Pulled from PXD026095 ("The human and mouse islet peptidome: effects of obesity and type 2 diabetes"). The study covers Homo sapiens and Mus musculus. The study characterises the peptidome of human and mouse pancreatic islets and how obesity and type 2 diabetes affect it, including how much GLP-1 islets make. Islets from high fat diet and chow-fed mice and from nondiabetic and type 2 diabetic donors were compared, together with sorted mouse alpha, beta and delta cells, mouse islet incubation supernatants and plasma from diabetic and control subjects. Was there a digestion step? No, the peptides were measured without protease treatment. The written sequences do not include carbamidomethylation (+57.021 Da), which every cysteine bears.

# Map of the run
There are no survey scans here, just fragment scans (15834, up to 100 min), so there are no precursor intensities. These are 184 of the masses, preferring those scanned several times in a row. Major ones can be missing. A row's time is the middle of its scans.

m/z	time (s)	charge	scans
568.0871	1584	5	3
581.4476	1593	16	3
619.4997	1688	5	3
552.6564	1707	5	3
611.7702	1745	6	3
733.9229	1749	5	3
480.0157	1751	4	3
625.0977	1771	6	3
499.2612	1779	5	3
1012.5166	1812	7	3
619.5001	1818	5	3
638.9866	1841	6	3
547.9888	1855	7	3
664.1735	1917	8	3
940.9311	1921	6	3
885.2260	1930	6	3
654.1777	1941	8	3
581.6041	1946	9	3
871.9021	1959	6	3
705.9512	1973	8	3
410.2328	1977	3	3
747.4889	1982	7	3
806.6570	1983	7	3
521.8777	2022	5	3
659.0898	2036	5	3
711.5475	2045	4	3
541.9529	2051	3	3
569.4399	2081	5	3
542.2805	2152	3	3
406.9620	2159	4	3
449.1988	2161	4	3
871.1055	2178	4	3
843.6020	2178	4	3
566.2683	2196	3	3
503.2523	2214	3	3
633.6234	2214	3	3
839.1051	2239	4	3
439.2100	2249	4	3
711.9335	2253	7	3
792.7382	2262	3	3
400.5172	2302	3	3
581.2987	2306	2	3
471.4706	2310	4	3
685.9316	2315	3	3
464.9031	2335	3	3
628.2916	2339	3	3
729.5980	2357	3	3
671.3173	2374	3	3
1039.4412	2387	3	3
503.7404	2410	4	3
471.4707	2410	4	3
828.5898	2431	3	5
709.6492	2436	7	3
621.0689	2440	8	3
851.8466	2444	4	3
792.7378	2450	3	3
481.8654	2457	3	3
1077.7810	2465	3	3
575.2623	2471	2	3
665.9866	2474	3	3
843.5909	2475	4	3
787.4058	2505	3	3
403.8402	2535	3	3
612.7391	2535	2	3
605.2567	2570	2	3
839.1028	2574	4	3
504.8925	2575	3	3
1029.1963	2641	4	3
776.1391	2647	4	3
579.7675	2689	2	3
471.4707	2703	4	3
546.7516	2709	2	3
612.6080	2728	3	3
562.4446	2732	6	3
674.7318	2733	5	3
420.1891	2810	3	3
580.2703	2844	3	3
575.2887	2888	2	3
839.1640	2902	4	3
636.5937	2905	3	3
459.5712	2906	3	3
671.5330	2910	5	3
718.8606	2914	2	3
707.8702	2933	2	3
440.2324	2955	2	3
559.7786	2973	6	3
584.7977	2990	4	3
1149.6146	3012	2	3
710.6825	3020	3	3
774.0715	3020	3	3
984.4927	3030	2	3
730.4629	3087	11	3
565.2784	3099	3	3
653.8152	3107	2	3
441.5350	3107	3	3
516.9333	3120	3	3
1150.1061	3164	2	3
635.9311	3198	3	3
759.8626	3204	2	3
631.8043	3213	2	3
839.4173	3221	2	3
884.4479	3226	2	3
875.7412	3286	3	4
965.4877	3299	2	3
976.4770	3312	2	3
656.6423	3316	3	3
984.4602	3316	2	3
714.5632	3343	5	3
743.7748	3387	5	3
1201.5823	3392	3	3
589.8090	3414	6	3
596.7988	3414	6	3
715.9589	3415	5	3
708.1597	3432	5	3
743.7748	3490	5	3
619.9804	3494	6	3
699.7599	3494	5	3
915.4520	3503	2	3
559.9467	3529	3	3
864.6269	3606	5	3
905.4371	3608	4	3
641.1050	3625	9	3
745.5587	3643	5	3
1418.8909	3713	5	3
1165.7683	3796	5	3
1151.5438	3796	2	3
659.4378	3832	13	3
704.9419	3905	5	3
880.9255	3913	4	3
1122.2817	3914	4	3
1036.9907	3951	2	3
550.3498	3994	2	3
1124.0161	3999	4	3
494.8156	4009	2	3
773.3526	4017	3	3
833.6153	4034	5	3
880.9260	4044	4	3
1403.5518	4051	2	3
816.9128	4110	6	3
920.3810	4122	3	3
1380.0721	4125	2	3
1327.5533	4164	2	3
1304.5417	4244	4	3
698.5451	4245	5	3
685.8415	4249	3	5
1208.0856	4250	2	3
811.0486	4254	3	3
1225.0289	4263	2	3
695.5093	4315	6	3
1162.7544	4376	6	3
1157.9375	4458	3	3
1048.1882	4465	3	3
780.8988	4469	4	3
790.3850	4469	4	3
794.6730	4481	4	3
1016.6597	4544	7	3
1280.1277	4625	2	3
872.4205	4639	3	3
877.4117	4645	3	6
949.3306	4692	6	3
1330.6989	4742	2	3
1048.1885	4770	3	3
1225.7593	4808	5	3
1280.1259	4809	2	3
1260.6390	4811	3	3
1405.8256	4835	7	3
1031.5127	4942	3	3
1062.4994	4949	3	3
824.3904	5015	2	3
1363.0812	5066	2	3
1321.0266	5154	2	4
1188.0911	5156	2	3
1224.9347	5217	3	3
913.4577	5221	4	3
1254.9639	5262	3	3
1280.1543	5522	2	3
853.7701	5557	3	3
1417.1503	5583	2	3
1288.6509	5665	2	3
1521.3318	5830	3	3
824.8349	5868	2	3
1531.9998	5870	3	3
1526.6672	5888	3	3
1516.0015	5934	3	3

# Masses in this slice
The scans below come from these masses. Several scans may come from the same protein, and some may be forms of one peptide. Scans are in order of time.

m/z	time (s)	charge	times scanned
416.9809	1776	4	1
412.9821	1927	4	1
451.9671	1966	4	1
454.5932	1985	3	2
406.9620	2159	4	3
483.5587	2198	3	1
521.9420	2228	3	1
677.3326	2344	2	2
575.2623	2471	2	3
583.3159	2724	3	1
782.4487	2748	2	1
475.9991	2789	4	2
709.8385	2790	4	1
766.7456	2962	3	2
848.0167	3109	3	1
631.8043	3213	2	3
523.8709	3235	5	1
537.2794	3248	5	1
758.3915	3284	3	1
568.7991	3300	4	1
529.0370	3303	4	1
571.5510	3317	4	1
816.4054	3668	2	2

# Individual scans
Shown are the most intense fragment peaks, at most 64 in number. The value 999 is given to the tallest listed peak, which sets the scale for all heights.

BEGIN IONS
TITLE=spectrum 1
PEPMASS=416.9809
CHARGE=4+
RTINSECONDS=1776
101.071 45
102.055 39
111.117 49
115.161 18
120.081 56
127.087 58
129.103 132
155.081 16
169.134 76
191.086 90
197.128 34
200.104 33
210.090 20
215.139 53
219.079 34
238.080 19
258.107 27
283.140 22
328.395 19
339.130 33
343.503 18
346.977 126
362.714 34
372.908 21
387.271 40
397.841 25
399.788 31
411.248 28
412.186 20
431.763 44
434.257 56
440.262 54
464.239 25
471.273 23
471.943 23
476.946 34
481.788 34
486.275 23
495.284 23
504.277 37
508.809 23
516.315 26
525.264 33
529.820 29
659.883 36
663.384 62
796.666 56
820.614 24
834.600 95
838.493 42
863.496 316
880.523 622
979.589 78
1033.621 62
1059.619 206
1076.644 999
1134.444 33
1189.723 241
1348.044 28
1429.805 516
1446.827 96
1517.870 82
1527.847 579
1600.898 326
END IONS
Candidate sequences:
- M[+15.9949]AQELPVPGRARAPR: firm
Annotation:
101.071	Imm-Q
102.055	Imm-E
155.081	b2-CH4SO
169.134	internal-PV-CO
191.086	a2
197.128	internal-PV
200.104	internal-AQ
219.079	b2
258.107	internal-QE
283.140	b3-CH4SO
440.262	y12^3
481.788	y9-NH3^2
525.264	b5-CH4SO
659.883	y12^2
863.496	y8-NH3
880.523	y8
979.589	y9
1059.619	y10-NH3
1076.644	y10
1189.723	y11
1429.805	y13-NH3
1446.827	y13
1517.870	y14

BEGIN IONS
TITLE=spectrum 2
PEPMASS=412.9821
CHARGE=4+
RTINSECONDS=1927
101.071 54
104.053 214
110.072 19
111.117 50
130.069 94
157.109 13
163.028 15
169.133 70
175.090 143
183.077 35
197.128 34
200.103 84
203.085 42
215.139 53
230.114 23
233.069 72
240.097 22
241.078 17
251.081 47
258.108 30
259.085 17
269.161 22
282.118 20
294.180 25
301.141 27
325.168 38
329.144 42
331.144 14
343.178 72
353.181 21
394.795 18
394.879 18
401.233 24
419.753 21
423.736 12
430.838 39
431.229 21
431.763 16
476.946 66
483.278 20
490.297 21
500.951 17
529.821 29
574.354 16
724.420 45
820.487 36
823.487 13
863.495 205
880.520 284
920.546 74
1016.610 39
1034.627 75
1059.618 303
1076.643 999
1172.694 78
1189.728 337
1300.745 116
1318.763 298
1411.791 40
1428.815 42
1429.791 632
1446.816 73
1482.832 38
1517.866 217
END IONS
Compared with scan 1, this peptide measures about 16.00 Da lighter. Shared peaks include that scan's y8, y10, y11, y13 and y14. Moved by the same mass: that scan's b2 to 203.085.
Candidate sequences:
- MAQELPVPGRARAPR: firm
Annotation:
101.071	Imm-Q
104.053	Imm-M
157.109	y1-H2O
169.133	internal-PV-CO
175.090	a2
197.128	internal-PV
200.103	internal-AQ
203.085	b2
230.114	internal-QE-CO
240.097	internal-QE-H2O
258.108	internal-QE
294.180	y8^3
329.144	internal-AQE
331.144	b3
490.297	y9^2
863.495	y8-NH3
880.520	y8
1059.618	y10-NH3
1076.643	y10
1172.694	y11-NH3
1189.728	y11
1300.745	y12-H2O
1318.763	y12
1428.815	y13-H2O
1429.791	y13-NH3
1446.816	y13
1517.866	y14

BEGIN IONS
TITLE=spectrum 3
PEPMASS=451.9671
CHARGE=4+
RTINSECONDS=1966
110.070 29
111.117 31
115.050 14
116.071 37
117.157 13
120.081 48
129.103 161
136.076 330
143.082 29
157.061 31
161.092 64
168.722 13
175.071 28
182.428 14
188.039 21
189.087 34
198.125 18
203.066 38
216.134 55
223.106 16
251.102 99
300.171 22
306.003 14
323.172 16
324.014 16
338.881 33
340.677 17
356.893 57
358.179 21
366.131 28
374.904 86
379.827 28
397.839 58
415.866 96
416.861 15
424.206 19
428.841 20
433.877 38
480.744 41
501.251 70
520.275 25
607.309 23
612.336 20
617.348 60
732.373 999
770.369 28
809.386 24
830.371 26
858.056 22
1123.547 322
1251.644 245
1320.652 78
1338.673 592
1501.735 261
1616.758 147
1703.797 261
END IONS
Candidate sequences:
- TSDYSKYLDSRRAQD: firm
Annotation:
136.076	Imm-Y
161.092	a2
175.071	internal-SD-CO
189.087	b2
198.125	internal-SK-H2O
203.066	internal-SD
216.134	internal-SK
223.106	internal-YS-CO
251.102	internal-YS
323.172	y5^2
358.179	y6-NH3^2
366.131	internal-SDY
424.206	y7^2
480.744	y8^2
501.251	y12^3
520.275	internal-KYLD
732.373	y6
830.371	y7-NH3
1123.547	y9
1251.644	y10
1320.652	y11-H2O
1338.673	y11
1501.735	y12
1616.758	y13
1703.797	y14

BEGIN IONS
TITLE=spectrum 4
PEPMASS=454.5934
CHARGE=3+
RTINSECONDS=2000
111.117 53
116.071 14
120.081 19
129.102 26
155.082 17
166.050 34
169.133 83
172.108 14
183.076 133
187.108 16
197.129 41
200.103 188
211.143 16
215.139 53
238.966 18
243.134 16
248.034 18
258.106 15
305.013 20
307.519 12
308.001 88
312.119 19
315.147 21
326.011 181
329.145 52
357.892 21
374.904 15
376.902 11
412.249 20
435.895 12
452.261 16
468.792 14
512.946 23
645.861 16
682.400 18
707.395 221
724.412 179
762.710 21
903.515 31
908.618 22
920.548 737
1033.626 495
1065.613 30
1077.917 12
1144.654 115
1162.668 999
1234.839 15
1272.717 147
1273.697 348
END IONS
Candidate sequences:
- AQELPVPGRARAP: firm
Annotation:
116.071	y1
155.082	internal-PG
169.133	internal-PV-CO
172.108	y3^2
183.076	b2-NH3
187.108	y2
197.129	internal-PV
200.103	b2
211.143	internal-LP
215.139	internal-EL-CO
243.134	internal-EL
258.106	internal-QE
312.119	b3-NH3
329.145	b3
412.249	y8^2
452.261	y9-NH3^2
645.861	y12^2
707.395	y7-NH3
903.515	y9-NH3
920.548	y9
1033.626	y10
1144.654	y11-H2O
1162.668	y11
1272.717	y12-H2O
1273.697	y12-NH3

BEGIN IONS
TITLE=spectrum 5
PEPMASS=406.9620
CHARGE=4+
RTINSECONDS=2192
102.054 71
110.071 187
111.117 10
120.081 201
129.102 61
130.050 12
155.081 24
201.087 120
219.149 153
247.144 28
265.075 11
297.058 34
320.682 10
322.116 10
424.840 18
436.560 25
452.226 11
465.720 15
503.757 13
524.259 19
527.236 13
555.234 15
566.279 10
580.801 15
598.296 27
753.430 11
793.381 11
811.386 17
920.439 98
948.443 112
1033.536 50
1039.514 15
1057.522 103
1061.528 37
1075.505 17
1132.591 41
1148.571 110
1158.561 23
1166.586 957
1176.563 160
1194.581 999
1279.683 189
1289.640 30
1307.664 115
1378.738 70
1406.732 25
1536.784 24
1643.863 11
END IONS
Candidate sequences:
- FVKQHLCGSHLVEA: firm
Annotation:
102.054	Imm-E
110.071	Imm-H
120.081	Imm-F
201.087	y2-H2O
219.149	a2
247.144	b2
320.682	b5^2
436.560	b11^3
1039.514	b9-H2O
1057.522	b9
1166.586	a10
1176.563	b10-H2O
1194.581	b10
1307.664	b11
1378.738	a12
1406.732	b12

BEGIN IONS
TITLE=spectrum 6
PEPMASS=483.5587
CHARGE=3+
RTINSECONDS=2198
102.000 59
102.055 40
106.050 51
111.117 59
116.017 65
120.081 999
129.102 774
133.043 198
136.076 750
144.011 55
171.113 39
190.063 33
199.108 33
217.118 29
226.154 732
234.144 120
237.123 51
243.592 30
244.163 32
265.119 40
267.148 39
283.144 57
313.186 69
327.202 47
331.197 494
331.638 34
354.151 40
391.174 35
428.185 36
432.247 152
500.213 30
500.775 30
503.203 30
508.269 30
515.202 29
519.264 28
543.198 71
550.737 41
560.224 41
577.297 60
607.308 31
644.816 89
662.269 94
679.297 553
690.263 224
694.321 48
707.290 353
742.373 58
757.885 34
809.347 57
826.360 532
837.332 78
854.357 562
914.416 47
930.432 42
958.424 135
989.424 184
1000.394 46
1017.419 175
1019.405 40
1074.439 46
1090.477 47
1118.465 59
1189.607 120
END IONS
Candidate sequences:
- CGERGFFYTPKS: firm
Annotation:
102.055	Imm-E
106.050	y1
120.081	Imm-F
133.043	a1
136.076	Imm-Y
171.113	internal-TP-CO
190.063	a2
199.108	internal-TP
217.118	y2-NH3
226.154	internal-PK
234.144	y2
237.123	internal-YT-CO
243.592	b4-NH3^2
265.119	internal-YT
313.186	y3-H2O
327.202	internal-TPK
331.197	y3
354.151	b6^2
432.247	y4
500.213	b8-H2O^2
503.203	b4
543.198	b5-NH3
550.737	b9-H2O^2
560.224	b5
577.297	y5-H2O
607.308	y10-H2O^2
644.816	y11^2
679.297	a6
690.263	b6-NH3
707.290	b6
742.373	y6
826.360	a7
837.332	b7-NH3
854.357	b7
989.424	a8
1000.394	b8-NH3
1017.419	b8
1090.477	a9
1118.465	b9

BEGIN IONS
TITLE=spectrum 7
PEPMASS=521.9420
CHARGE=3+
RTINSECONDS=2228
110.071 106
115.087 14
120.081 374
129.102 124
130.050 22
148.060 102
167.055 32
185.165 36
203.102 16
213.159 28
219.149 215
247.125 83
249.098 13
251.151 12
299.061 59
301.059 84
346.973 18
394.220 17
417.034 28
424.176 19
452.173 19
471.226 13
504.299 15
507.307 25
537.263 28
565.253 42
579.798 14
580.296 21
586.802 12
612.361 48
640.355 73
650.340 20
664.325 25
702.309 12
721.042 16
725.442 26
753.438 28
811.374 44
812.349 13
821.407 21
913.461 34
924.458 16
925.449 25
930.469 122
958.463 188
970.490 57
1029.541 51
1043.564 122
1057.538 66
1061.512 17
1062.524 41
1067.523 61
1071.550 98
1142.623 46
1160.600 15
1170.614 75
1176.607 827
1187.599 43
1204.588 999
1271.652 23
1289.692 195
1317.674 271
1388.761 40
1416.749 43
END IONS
Candidate sequences:
- FVKQHLCGPHLVE: firm
Annotation:
110.071	Imm-H
120.081	Imm-F
130.050	y1-H2O
148.060	y1
185.165	internal-LV-CO
213.159	internal-LV
219.149	a2
247.125	y2
251.151	internal-HL
394.220	internal-KQH
612.361	a5
640.355	b5
650.340	b11-H2O^2
725.442	a6
753.438	b6
811.374	y7
913.461	b7
924.458	y8
970.490	b8
1061.512	y9
1176.607	a10
1204.588	b10
1289.692	a11
1317.674	b11
1388.761	a12
1416.749	b12

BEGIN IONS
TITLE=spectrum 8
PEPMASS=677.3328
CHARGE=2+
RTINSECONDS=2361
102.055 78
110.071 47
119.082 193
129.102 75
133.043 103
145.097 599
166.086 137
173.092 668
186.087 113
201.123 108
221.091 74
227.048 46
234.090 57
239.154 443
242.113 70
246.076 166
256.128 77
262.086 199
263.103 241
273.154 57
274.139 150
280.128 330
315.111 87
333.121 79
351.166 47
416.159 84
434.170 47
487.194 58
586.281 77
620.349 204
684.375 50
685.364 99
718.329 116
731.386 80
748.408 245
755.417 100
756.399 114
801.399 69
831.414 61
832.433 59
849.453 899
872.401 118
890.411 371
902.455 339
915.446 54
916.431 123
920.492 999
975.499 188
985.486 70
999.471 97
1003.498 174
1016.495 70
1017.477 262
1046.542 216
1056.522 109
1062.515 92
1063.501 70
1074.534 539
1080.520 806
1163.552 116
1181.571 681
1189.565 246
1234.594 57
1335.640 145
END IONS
Candidate sequences:
- TATCATQRLANF: firm
Annotation:
133.043	Imm-C(cam)
145.097	a2
166.086	y1
173.092	b2
186.087	internal-AN
234.090	internal-TC-CO
256.128	b3-H2O
262.086	internal-TC
263.103	y2-NH3
274.139	b3
280.128	y2
315.111	internal-ATC-H2O
333.121	internal-ATC
351.166	y3
416.159	b4-H2O
434.170	b4
487.194	b5-H2O
586.281	b11-NH3^2
620.349	y5
731.386	y6-NH3
748.408	y6
832.433	y7-NH3
849.453	y7
872.401	b8-H2O
890.411	b8
920.492	y8
975.499	a9
985.486	b9-H2O
1003.498	b9
1046.542	a10
1056.522	b10-H2O
1062.515	y9-H2O
1063.501	y9-NH3
1074.534	b10
1080.520	y9
1163.552	y10-H2O
1181.571	y10
1234.594	y11-H2O

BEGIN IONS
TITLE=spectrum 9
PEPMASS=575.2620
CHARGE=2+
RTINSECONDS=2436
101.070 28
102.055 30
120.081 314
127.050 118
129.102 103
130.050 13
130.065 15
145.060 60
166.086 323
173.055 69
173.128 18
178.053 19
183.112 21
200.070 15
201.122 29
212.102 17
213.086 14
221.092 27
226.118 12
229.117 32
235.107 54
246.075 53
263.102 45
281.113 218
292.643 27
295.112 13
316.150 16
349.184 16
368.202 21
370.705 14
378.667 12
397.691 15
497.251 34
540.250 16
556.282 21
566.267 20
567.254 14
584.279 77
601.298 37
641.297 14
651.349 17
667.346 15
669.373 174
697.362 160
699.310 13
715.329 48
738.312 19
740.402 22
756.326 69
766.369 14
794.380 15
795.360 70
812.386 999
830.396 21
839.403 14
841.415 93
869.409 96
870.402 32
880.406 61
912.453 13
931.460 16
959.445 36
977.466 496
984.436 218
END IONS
Candidate sequences:
- GDPNRESLDF: firm
Annotation:
102.055	Imm-E
120.081	Imm-F
145.060	a2
166.086	y1
173.055	b2
173.128	internal-SL-CO
183.112	internal-SL-H2O
201.122	internal-SL
212.102	internal-PN
213.086	internal-DP
229.117	internal-LD
263.102	y2-H2O
281.113	y2
316.150	internal-SLD
368.202	internal-PNR
378.667	b7^2
540.250	b5
584.279	internal-PNRES
697.362	internal-PNRESL
738.312	b7-H2O
756.326	b7
766.369	y6
841.415	a8
869.409	b8
880.406	y7
977.466	y8
984.436	b9

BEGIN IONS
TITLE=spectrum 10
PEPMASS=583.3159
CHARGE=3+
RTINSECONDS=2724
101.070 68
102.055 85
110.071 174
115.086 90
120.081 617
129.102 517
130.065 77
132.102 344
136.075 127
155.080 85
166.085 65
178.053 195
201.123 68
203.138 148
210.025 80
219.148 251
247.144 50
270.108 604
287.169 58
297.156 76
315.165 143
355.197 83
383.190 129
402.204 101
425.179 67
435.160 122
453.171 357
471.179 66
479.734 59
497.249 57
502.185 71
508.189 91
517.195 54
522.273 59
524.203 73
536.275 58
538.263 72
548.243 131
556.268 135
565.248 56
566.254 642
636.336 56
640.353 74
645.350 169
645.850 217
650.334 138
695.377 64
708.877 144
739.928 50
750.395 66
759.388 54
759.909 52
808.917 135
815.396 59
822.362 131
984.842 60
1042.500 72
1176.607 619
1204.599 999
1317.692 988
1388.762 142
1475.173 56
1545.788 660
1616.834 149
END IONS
Relative to scan 7, this peptide measures about 184.12 Da heavier. The peaks in common include scan 7's b5, b10 and b11.
Candidate sequences:
- FVKQHLCGPHLVEAL: firm
Annotation:
101.070	Imm-Q
102.055	Imm-E
110.071	Imm-H
120.081	Imm-F
132.102	y1
155.080	internal-GP
203.138	y2
219.148	a2
247.144	b2
640.353	b5
650.334	b11-H2O^2
708.877	b12^2
808.917	b14^2
1176.607	a10
1204.599	b10
1317.692	b11
1545.788	b13
1616.834	b14

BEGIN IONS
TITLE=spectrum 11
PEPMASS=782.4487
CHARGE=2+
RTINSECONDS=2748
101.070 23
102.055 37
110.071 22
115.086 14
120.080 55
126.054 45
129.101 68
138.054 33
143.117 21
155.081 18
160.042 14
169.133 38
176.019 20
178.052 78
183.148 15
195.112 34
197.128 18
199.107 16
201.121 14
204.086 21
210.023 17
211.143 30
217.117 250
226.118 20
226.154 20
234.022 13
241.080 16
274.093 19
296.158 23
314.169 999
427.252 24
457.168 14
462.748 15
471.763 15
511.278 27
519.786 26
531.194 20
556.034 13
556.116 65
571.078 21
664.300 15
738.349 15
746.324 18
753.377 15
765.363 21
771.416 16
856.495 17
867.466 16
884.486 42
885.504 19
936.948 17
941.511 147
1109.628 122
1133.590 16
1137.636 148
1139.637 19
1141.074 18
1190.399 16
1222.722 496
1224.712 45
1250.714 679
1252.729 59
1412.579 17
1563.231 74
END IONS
Candidate sequences:
- LVRSSNNLGPVLPPT: firm
Annotation:
102.055	y1-H2O
155.081	internal-GP
169.133	internal-PV-CO
183.148	internal-LP-CO
195.112	internal-PP
197.128	internal-PV
199.107	y2-H2O
211.143	internal-LP
217.117	y2
296.158	y3-H2O
314.169	y3
427.252	y4
462.748	b9-NH3^2
511.278	b10-NH3^2
519.786	b10^2
856.495	a8
867.466	b8-NH3
884.486	b8
941.511	b9
1137.636	b11
1222.722	a12
1250.714	b12

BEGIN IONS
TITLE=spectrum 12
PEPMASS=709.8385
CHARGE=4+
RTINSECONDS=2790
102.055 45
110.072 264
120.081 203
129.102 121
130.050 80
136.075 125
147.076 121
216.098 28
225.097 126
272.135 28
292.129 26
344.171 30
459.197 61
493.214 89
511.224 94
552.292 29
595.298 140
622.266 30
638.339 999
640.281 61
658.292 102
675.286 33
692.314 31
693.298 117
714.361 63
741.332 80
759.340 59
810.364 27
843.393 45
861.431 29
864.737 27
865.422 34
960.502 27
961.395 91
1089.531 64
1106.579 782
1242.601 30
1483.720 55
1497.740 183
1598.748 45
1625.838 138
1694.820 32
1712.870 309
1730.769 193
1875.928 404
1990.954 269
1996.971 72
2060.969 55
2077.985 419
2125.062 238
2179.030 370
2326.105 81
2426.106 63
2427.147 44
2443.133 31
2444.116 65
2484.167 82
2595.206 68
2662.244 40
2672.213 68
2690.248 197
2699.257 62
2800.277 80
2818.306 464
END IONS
Candidate sequences:
- HSQGTFTSDYSKYLDSRRAQDFVQ: firm
Annotation:
110.072	Imm-H
120.081	Imm-F
130.050	y1-NH3
136.075	Imm-Y
147.076	y1
216.098	internal-SQ
225.097	b2
493.214	b5-H2O
511.224	b5
640.281	b6-H2O
658.292	b6
741.332	b7-H2O
759.340	b7
961.395	b9
1089.531	y9-NH3
1497.740	y12
1625.838	y13
1712.870	y14
1730.769	b15
1875.928	y15
1990.954	y16
2060.969	y17-NH3
2077.985	y17
2179.030	y18
2326.105	y19
2426.106	b21-H2O
2427.147	y20
2444.116	b21
2484.167	y21
2595.206	y22-NH3
2662.244	a23
2690.248	b23
2699.257	y23

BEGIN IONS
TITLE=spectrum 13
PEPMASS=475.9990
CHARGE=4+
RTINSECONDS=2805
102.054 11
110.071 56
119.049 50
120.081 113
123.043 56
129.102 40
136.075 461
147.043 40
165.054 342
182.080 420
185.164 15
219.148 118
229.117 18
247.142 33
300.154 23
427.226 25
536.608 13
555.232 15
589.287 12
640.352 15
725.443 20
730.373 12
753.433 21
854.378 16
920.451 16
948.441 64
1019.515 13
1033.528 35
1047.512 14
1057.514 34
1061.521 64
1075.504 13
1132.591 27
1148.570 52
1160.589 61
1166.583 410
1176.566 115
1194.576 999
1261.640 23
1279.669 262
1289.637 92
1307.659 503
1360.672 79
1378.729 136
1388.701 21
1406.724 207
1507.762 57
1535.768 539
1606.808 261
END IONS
Relative to scan 5, the neutral mass is about 276.15 Da heavier. Recurring here: scan 5's b2, b9, b10, b11 and b12.
Candidate sequences:
- FVKQHLCGSHLVEALY: firm
Annotation:
102.054	Imm-E
110.071	Imm-H
120.081	Imm-F
136.075	Imm-Y
182.080	y1
219.148	a2
229.117	internal-VE
247.142	b2
300.154	internal-VEA
640.352	b5
725.443	a6
753.433	b6
1057.514	b9
1166.583	a10
1176.566	b10-H2O
1194.576	b10
1279.669	a11
1289.637	b11-H2O
1307.659	b11
1378.729	a12
1388.701	b12-H2O
1406.724	b12
1535.768	b13
1606.808	b14

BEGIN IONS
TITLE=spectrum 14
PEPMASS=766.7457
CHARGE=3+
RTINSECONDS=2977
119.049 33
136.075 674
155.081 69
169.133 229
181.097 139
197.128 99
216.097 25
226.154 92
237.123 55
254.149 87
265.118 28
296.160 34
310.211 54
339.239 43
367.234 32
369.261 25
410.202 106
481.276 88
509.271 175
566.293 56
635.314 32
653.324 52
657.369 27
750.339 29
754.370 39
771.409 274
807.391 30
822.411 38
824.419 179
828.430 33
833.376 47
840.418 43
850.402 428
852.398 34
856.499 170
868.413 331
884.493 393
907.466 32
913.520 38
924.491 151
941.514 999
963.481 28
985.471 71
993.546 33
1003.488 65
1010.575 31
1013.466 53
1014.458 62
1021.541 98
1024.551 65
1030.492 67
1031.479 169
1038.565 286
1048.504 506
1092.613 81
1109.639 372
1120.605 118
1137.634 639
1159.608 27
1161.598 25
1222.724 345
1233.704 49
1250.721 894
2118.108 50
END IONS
Relative to scan 11, this peptide measures about 734.33 Da heavier. The peaks in common include scan 11's b8, b9, b11 and b12. Shifted by that mass: scan 11's y3 to 1048.504 (y10 here).
Candidate sequences:
- LVRSSNNLGPVLPPTNVGSNTY-[-0.9840]: fair
- LVRSSNNLGPVLPTPNVGSNTY-[-0.9840]: speculative
These differ by one swap of neighbours.
Annotation, taking the likeliest candidate:
136.075	Imm-Y
155.081	internal-GP
169.133	internal-PV-CO
181.097	y1
197.128	internal-PV
216.097	internal-TN
254.149	internal-GPV
296.160	internal-PPT
310.211	internal-PVL
367.234	internal-LGPV
369.261	b3
410.202	internal-PPTN
509.271	internal-PPTNV
566.293	internal-PPTNVG
657.369	b6
771.409	b7
856.499	a8
884.493	b8
913.520	a9
924.491	b9-NH3
941.514	b9
1010.575	a10
1021.541	b10-NH3
1030.492	y10-H2O
1031.479	y10-NH3
1038.565	b10
1048.504	y10
1109.639	a11
1120.605	b11-NH3
1137.634	b11
1222.724	a12
1250.721	b12
2118.108	b21

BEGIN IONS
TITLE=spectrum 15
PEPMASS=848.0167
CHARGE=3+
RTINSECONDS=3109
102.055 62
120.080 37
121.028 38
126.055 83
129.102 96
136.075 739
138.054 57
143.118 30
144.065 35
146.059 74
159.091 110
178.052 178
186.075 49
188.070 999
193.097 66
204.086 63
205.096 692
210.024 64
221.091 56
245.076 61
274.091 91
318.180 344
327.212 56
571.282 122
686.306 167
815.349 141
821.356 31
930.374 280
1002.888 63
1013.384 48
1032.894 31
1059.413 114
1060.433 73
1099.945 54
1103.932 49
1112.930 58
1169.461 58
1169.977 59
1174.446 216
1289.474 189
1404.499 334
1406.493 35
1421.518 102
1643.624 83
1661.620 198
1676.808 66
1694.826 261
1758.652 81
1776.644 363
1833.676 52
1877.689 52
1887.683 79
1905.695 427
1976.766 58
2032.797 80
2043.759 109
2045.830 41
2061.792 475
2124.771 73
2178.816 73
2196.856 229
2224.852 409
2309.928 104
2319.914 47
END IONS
Candidate sequences:
- AVREDDEDEDDDKEDEVGYIW: firm
Annotation:
102.055	Imm-E
136.075	Imm-Y
143.118	a2
159.091	Imm-W
193.097	internal-GY-CO
205.096	y1
221.091	internal-GY
245.076	internal-ED
318.180	y2
327.212	b3
571.282	b5
686.306	b6
815.349	b7
930.374	b8
1002.888	b17^2
1059.413	b9
1103.932	b19-H2O^2
1112.930	b19^2
1169.461	b20^2
1174.446	b10
1289.474	b11
1404.499	b12
1643.624	b14-H2O
1661.620	b14
1758.652	b15-H2O
1776.644	b15
1887.683	b16-H2O
1905.695	b16
2043.759	b18-H2O
2061.792	b18
2196.856	a19
2224.852	b19
2319.914	b20-H2O

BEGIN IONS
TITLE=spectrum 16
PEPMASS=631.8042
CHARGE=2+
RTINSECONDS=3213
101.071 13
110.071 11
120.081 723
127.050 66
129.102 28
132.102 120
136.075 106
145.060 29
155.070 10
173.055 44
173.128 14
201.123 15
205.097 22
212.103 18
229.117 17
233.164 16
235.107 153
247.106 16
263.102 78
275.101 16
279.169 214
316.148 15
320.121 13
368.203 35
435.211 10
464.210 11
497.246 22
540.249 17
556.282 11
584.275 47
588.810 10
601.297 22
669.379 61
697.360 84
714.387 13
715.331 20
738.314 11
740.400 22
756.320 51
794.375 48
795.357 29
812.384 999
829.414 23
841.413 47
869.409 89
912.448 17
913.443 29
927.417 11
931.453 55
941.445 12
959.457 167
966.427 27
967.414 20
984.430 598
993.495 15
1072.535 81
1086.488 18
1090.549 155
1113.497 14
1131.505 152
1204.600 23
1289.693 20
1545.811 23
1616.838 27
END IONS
Against scan 9, this peptide measures about 113.08 Da heavier. Shared peaks include that scan's b2, b5, b7, b8 and b9. Moved by the same mass, divided by the ion's charge: scan 9's b7^2 to 435.211 (b8^2 here), y1 to 279.169 (y2 here), y7 to 993.495 (y8 here), y8 to 1090.549 (y9 here).
Candidate sequences:
- GDPNRESLDFL: firm
Annotation:
120.081	Imm-F
132.102	y1
145.060	a2
173.055	b2
173.128	internal-SL-CO
201.123	internal-SL
212.103	internal-PN
229.117	internal-LD
235.107	internal-DF-CO
263.102	internal-DF
279.169	y2
316.148	internal-SLD
368.203	internal-PNR
435.211	b8^2
497.246	y8^2
540.249	b5
584.275	internal-PNRES
697.360	internal-PNRESL
738.314	b7-H2O
756.320	b7
841.413	a8
869.409	b8
966.427	b9-H2O
967.414	b9-NH3
984.430	b9
993.495	y8
1072.535	y9-H2O
1090.549	y9
1113.497	b10-H2O
1131.505	b10

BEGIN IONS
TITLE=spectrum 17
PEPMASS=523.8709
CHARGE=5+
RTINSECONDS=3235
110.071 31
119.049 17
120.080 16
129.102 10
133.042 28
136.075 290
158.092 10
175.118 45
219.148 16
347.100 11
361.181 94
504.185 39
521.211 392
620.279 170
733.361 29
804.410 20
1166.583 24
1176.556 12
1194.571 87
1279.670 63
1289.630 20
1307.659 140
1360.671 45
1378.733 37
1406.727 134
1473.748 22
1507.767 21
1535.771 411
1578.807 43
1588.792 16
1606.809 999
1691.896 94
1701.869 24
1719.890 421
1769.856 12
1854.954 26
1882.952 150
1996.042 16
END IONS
Against scan 13, the neutral mass is about 714.35 Da heavier. Shared peaks include scan 13's b10, b11, b12, b13 and b14.
Candidate sequences:
- FVKQHLCGSHLVEALYLVCGER: firm
Annotation:
110.071	Imm-H
120.080	Imm-F
133.042	Imm-C(cam)
136.075	Imm-Y
158.092	y1-NH3
175.118	y1
219.148	a2
347.100	internal-CGE
361.181	y3
504.185	y4-NH3
521.211	y4
620.279	y5
733.361	y6
1166.583	a10
1176.556	b10-H2O
1194.571	b10
1279.670	a11
1307.659	b11
1378.733	a12
1406.727	b12
1507.767	a13
1535.771	b13
1578.807	a14
1588.792	b14-H2O
1606.809	b14
1691.896	a15
1701.869	b15-H2O
1719.890	b15
1854.954	a16
1882.952	b16
1996.042	b17

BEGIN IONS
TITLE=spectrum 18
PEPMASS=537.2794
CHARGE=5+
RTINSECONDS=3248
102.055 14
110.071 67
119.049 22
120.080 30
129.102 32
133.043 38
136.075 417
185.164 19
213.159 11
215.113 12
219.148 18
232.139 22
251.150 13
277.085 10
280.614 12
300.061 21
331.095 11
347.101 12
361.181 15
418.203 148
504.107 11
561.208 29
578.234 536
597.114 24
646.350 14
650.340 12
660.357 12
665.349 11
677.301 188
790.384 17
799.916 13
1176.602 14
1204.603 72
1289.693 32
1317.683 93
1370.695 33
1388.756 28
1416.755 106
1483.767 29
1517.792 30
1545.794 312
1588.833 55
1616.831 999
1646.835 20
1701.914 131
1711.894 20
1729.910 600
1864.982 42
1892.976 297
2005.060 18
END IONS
Against scan 10, this peptide measures about 934.43 Da heavier. Recurring here: that scan's b10, b11, b13 and b14.
Candidate sequences:
- FVKQHLCGPHLVEALYLVCGERG: firm
Annotation:
102.055	Imm-E
110.071	Imm-H
120.080	Imm-F
133.043	Imm-C(cam)
136.075	Imm-Y
185.164	internal-LV-CO
213.159	internal-LV
215.113	y2-NH3
219.148	a2
232.139	y2
251.150	internal-HL
280.614	y5-H2O^2
347.101	internal-CGE
361.181	y3
418.203	y4
561.208	y5-NH3
578.234	y5
650.340	b11-H2O^2
677.301	y6
790.384	y7
799.916	b14-H2O^2
1176.602	a10
1204.603	b10
1289.693	a11
1317.683	b11
1388.756	a12
1416.755	b12
1517.792	a13
1545.794	b13
1588.833	a14
1616.831	b14
1701.914	a15
1711.894	b15-H2O
1729.910	b15
1864.982	a16
1892.976	b16

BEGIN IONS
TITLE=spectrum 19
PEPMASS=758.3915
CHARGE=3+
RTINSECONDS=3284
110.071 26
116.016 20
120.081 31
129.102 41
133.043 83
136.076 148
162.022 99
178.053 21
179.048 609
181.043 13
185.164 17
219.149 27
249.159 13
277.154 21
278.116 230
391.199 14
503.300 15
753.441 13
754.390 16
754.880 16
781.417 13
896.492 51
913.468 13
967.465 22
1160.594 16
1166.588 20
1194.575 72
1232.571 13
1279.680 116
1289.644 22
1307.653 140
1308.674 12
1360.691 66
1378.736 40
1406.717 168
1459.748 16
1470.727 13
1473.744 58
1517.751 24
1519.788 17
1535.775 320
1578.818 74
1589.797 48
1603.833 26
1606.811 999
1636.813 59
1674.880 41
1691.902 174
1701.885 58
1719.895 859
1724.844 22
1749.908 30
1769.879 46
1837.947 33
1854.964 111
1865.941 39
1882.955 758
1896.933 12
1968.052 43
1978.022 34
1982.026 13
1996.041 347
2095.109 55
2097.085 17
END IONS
Relative to scan 17, the neutral mass is about 342.17 Da lighter. Shared peaks include that scan's b10, b11, b13, b14, b15, b16 and b17. Moved by the same mass: that scan's y4 to 179.048 (y1 here), y5 to 278.116 (y2 here), y6 to 391.199 (y3 here).
Candidate sequences:
- FVKQHLCGSHLVEALYLVC: firm
Annotation:
110.071	Imm-H
120.081	Imm-F
133.043	Imm-C(cam)
136.076	Imm-Y
179.048	y1
219.149	a2
249.159	internal-LY-CO
277.154	internal-LY
278.116	y2
391.199	y3
503.300	b4
753.441	b6
913.468	b7
1166.588	a10
1194.575	b10
1289.644	b11-H2O
1307.653	b11
1360.691	y12
1517.751	b13-H2O
1535.775	b13
1578.818	a14
1589.797	b14-NH3
1606.811	b14
1691.902	a15
1701.885	b15-H2O
1719.895	b15
1854.964	a16
1865.941	b16-NH3
1882.955	b16
1968.052	a17
1978.022	b17-H2O
1996.041	b17
2095.109	b18

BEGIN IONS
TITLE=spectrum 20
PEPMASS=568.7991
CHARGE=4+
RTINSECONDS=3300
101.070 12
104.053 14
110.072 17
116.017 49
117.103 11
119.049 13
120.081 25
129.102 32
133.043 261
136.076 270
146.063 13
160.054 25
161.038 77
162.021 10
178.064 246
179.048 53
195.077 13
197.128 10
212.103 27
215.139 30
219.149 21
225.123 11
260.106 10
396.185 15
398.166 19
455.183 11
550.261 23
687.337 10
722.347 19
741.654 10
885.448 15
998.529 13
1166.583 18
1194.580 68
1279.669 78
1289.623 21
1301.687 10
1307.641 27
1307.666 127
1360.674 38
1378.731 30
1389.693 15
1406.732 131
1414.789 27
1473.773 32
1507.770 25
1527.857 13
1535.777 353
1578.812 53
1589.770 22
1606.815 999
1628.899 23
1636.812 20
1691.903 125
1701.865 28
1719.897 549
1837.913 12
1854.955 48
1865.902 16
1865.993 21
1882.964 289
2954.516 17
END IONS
Compared with scan 19, the neutral mass is about 0.99 Da lighter. Shared peaks include that scan's b10, b11, b13, b14, b15 and b16. Moved by the same mass: scan 19's y1 to 178.064.
Candidate sequences:
- FVKQHLCGSHLVEALYLVC-[-0.9840]: firm
Annotation:
101.070	Imm-Q
110.072	Imm-H
120.081	Imm-F
133.043	Imm-C(cam)
136.076	Imm-Y
160.054	y1-H2O
178.064	y1
219.149	a2
885.448	y15^2
998.529	b17^2
1166.583	a10
1194.580	b10
1279.669	a11
1307.666	b11
1378.731	a12
1406.732	b12
1535.777	b13
1578.812	a14
1606.815	b14
1691.903	a15
1719.897	b15
1854.955	a16
1882.964	b16

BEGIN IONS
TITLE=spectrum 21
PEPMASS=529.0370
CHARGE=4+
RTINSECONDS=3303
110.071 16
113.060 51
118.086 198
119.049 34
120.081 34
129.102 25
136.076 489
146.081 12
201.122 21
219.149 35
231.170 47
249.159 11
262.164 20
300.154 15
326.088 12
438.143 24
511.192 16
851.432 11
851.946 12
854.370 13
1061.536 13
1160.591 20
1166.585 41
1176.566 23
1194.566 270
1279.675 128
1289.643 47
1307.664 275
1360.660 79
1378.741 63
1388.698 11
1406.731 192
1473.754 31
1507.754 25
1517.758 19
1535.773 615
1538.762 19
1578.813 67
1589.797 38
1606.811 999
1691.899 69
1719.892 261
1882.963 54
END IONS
Against scan 19, the neutral mass is about 160.03 Da lighter. The peaks in common include scan 19's b11, b13, b14, b15 and b16. Shifted by that mass: that scan's y2 to 118.086 (y1 here), y3 to 231.170 (y2 here).
Candidate sequences:
- FVKQHLCGSHLVEALYLV: firm
Annotation:
110.071	Imm-H
118.086	y1
120.081	Imm-F
136.076	Imm-Y
219.149	a2
231.170	y2
300.154	internal-VEA
1176.566	b10-H2O
1279.675	a11
1289.643	b11-H2O
1307.664	b11
1378.741	a12
1406.731	b12
1517.758	b13-H2O
1535.773	b13
1578.813	a14
1589.797	b14-NH3
1606.811	b14
1691.899	a15
1719.892	b15
1882.963	b16

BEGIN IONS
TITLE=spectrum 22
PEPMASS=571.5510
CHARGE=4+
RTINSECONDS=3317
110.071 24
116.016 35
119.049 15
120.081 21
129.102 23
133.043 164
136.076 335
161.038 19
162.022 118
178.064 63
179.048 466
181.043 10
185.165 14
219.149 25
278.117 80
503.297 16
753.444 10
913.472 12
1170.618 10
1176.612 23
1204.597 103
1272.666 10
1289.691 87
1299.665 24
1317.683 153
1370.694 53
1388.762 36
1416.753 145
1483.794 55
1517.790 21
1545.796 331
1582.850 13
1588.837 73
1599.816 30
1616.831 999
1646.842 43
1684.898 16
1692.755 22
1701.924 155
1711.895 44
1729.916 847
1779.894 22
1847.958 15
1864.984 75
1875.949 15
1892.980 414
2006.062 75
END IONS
Compared with scan 18, this peptide measures about 399.19 Da lighter. Shared peaks include that scan's b10, b11, b12, b13, b14, b15 and b16. Moved by the same mass: scan 18's y5 to 179.048 (y1 here), y6 to 278.117 (y2 here).
Candidate sequences:
- FVKQHLCGPHLVEALYLVC: firm
Annotation:
110.071	Imm-H
120.081	Imm-F
133.043	Imm-C(cam)
136.076	Imm-Y
161.038	y1-H2O
179.048	y1
219.149	a2
278.117	y2
503.297	b4
753.444	b6
913.472	b7
1176.612	a10
1204.597	b10
1289.691	a11
1299.665	b11-H2O
1317.683	b11
1388.762	a12
1416.753	b12
1545.796	b13
1588.837	a14
1599.816	b14-NH3
1616.831	b14
1701.924	a15
1711.895	b15-H2O
1729.916	b15
1864.984	a16
1875.949	b16-NH3
1892.980	b16
2006.062	b17

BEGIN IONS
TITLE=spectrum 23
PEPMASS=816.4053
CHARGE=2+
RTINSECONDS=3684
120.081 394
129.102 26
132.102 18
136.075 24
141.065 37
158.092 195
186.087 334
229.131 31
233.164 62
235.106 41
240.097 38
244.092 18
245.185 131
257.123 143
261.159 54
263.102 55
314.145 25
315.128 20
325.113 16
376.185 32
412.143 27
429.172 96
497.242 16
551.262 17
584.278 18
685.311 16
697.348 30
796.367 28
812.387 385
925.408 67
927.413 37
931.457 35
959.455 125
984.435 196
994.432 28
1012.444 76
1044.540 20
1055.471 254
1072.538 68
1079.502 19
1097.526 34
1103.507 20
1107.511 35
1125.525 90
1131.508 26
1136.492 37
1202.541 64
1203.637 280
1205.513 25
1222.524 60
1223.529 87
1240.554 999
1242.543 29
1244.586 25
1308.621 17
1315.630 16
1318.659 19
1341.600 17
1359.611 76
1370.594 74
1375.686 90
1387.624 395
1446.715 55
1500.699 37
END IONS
Compared with scan 16, the neutral mass is about 369.20 Da heavier. Recurring here: scan 16's y1. Shifted by that mass: scan 16's b7 to 1125.525 (b11 here), b10 to 1500.699 (b14 here).
Candidate sequences:
- NAAGDPNRESLDFLL: firm
Annotation:
120.081	Imm-F
132.102	y1
158.092	a2
186.087	b2
229.131	a3
233.164	internal-FL-CO
235.106	internal-DF-CO
240.097	b3-NH3
244.092	internal-AGD
245.185	y2
257.123	b3
261.159	internal-FL
263.102	internal-DF
314.145	b4
315.128	internal-AAGD
376.185	internal-LDF
412.143	b5-NH3
429.172	b5
497.242	internal-PNRE
584.278	internal-PNRES
685.311	b13-H2O^2
796.367	b8
925.408	b9
994.432	b10-H2O
1012.444	b10
1097.526	a11
1107.511	b11-H2O
1125.525	b11
1203.637	y10
1223.529	b12-NH3
1240.554	b12
1318.659	y11
1370.594	b13-NH3
1375.686	y12
1387.624	b13
1446.715	y13
1500.699	b14

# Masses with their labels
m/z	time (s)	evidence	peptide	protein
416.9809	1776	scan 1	M[+15.9949]AQELPVPGRARAPR	Ptprn
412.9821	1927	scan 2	MAQELPVPGRARAPR	Ptprn
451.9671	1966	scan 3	TSDYSKYLDSRRAQD	Gcg
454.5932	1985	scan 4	AQELPVPGRARAP	Ptprn
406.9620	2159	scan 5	FVKQHLCGSHLVEA	Ins2
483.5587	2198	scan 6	CGERGFFYTPKS	Ins1
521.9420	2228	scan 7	FVKQHLCGPHLVE	Ins1
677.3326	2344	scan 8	TATCATQRLANF	Iapp
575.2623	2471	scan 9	GDPNRESLDF	Iapp
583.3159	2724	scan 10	FVKQHLCGPHLVEAL	Ins1
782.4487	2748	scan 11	LVRSSNNLGPVLPPT	Iapp
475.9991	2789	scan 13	FVKQHLCGSHLVEALY	Ins2
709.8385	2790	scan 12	HSQGTFTSDYSKYLDSRRAQDFVQ	Gcg
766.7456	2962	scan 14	LVRSSNNLGPVLPPTNVGSNTY-[-0.9840] (uncertain)	Iapp, if the peptide is right
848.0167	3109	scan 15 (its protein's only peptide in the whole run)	AVREDDEDEDDDKEDEVGYIW	Spock1 (rests on one peptide)
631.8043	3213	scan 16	GDPNRESLDFL	Iapp
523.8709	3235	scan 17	FVKQHLCGSHLVEALYLVCGER	Ins2
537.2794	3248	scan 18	FVKQHLCGPHLVEALYLVCGERG	Ins1
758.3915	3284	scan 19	FVKQHLCGSHLVEALYLVC	Ins2
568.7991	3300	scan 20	FVKQHLCGSHLVEALYLVC-[-0.9840]	Ins2
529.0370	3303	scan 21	FVKQHLCGSHLVEALYLV	Ins2
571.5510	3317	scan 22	FVKQHLCGPHLVEALYLVC	Ins1
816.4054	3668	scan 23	NAAGDPNRESLDFLL	Iapp

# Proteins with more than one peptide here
- Scans 1, 2 and 4: 2 peptides of Receptor-type tyrosine-protein phosphatase-like N (Ptprn, Q60673, Mus musculus). These scans cover residues 281-295 of its 979 residues.
- Scans 3 and 12: 2 peptides of Pro-glucagon (Gcg, P55095, Mus musculus). These scans cover residues 53-76 of its 180 residues.
- Scans 5, 13, 17, 19, 20 and 21: 5 peptides of Insulin-2 (Ins2, P01326, Mus musculus). These scans cover residues 25-46 of its 110 residues.
- Scans 6, 7, 10, 18 and 22: 5 peptides of Insulin-1 (Ins1, P01325, Mus musculus). These scans cover residues 25-54 of its 108 residues.
- Scans 8, 9, 11, 16 and 23: 5 peptides of Islet amyloid polypeptide (Iapp, P12968, Mus musculus). These scans cover residues 41-67 and 78-92 of its 93 residues. Scan 14 may belong here too.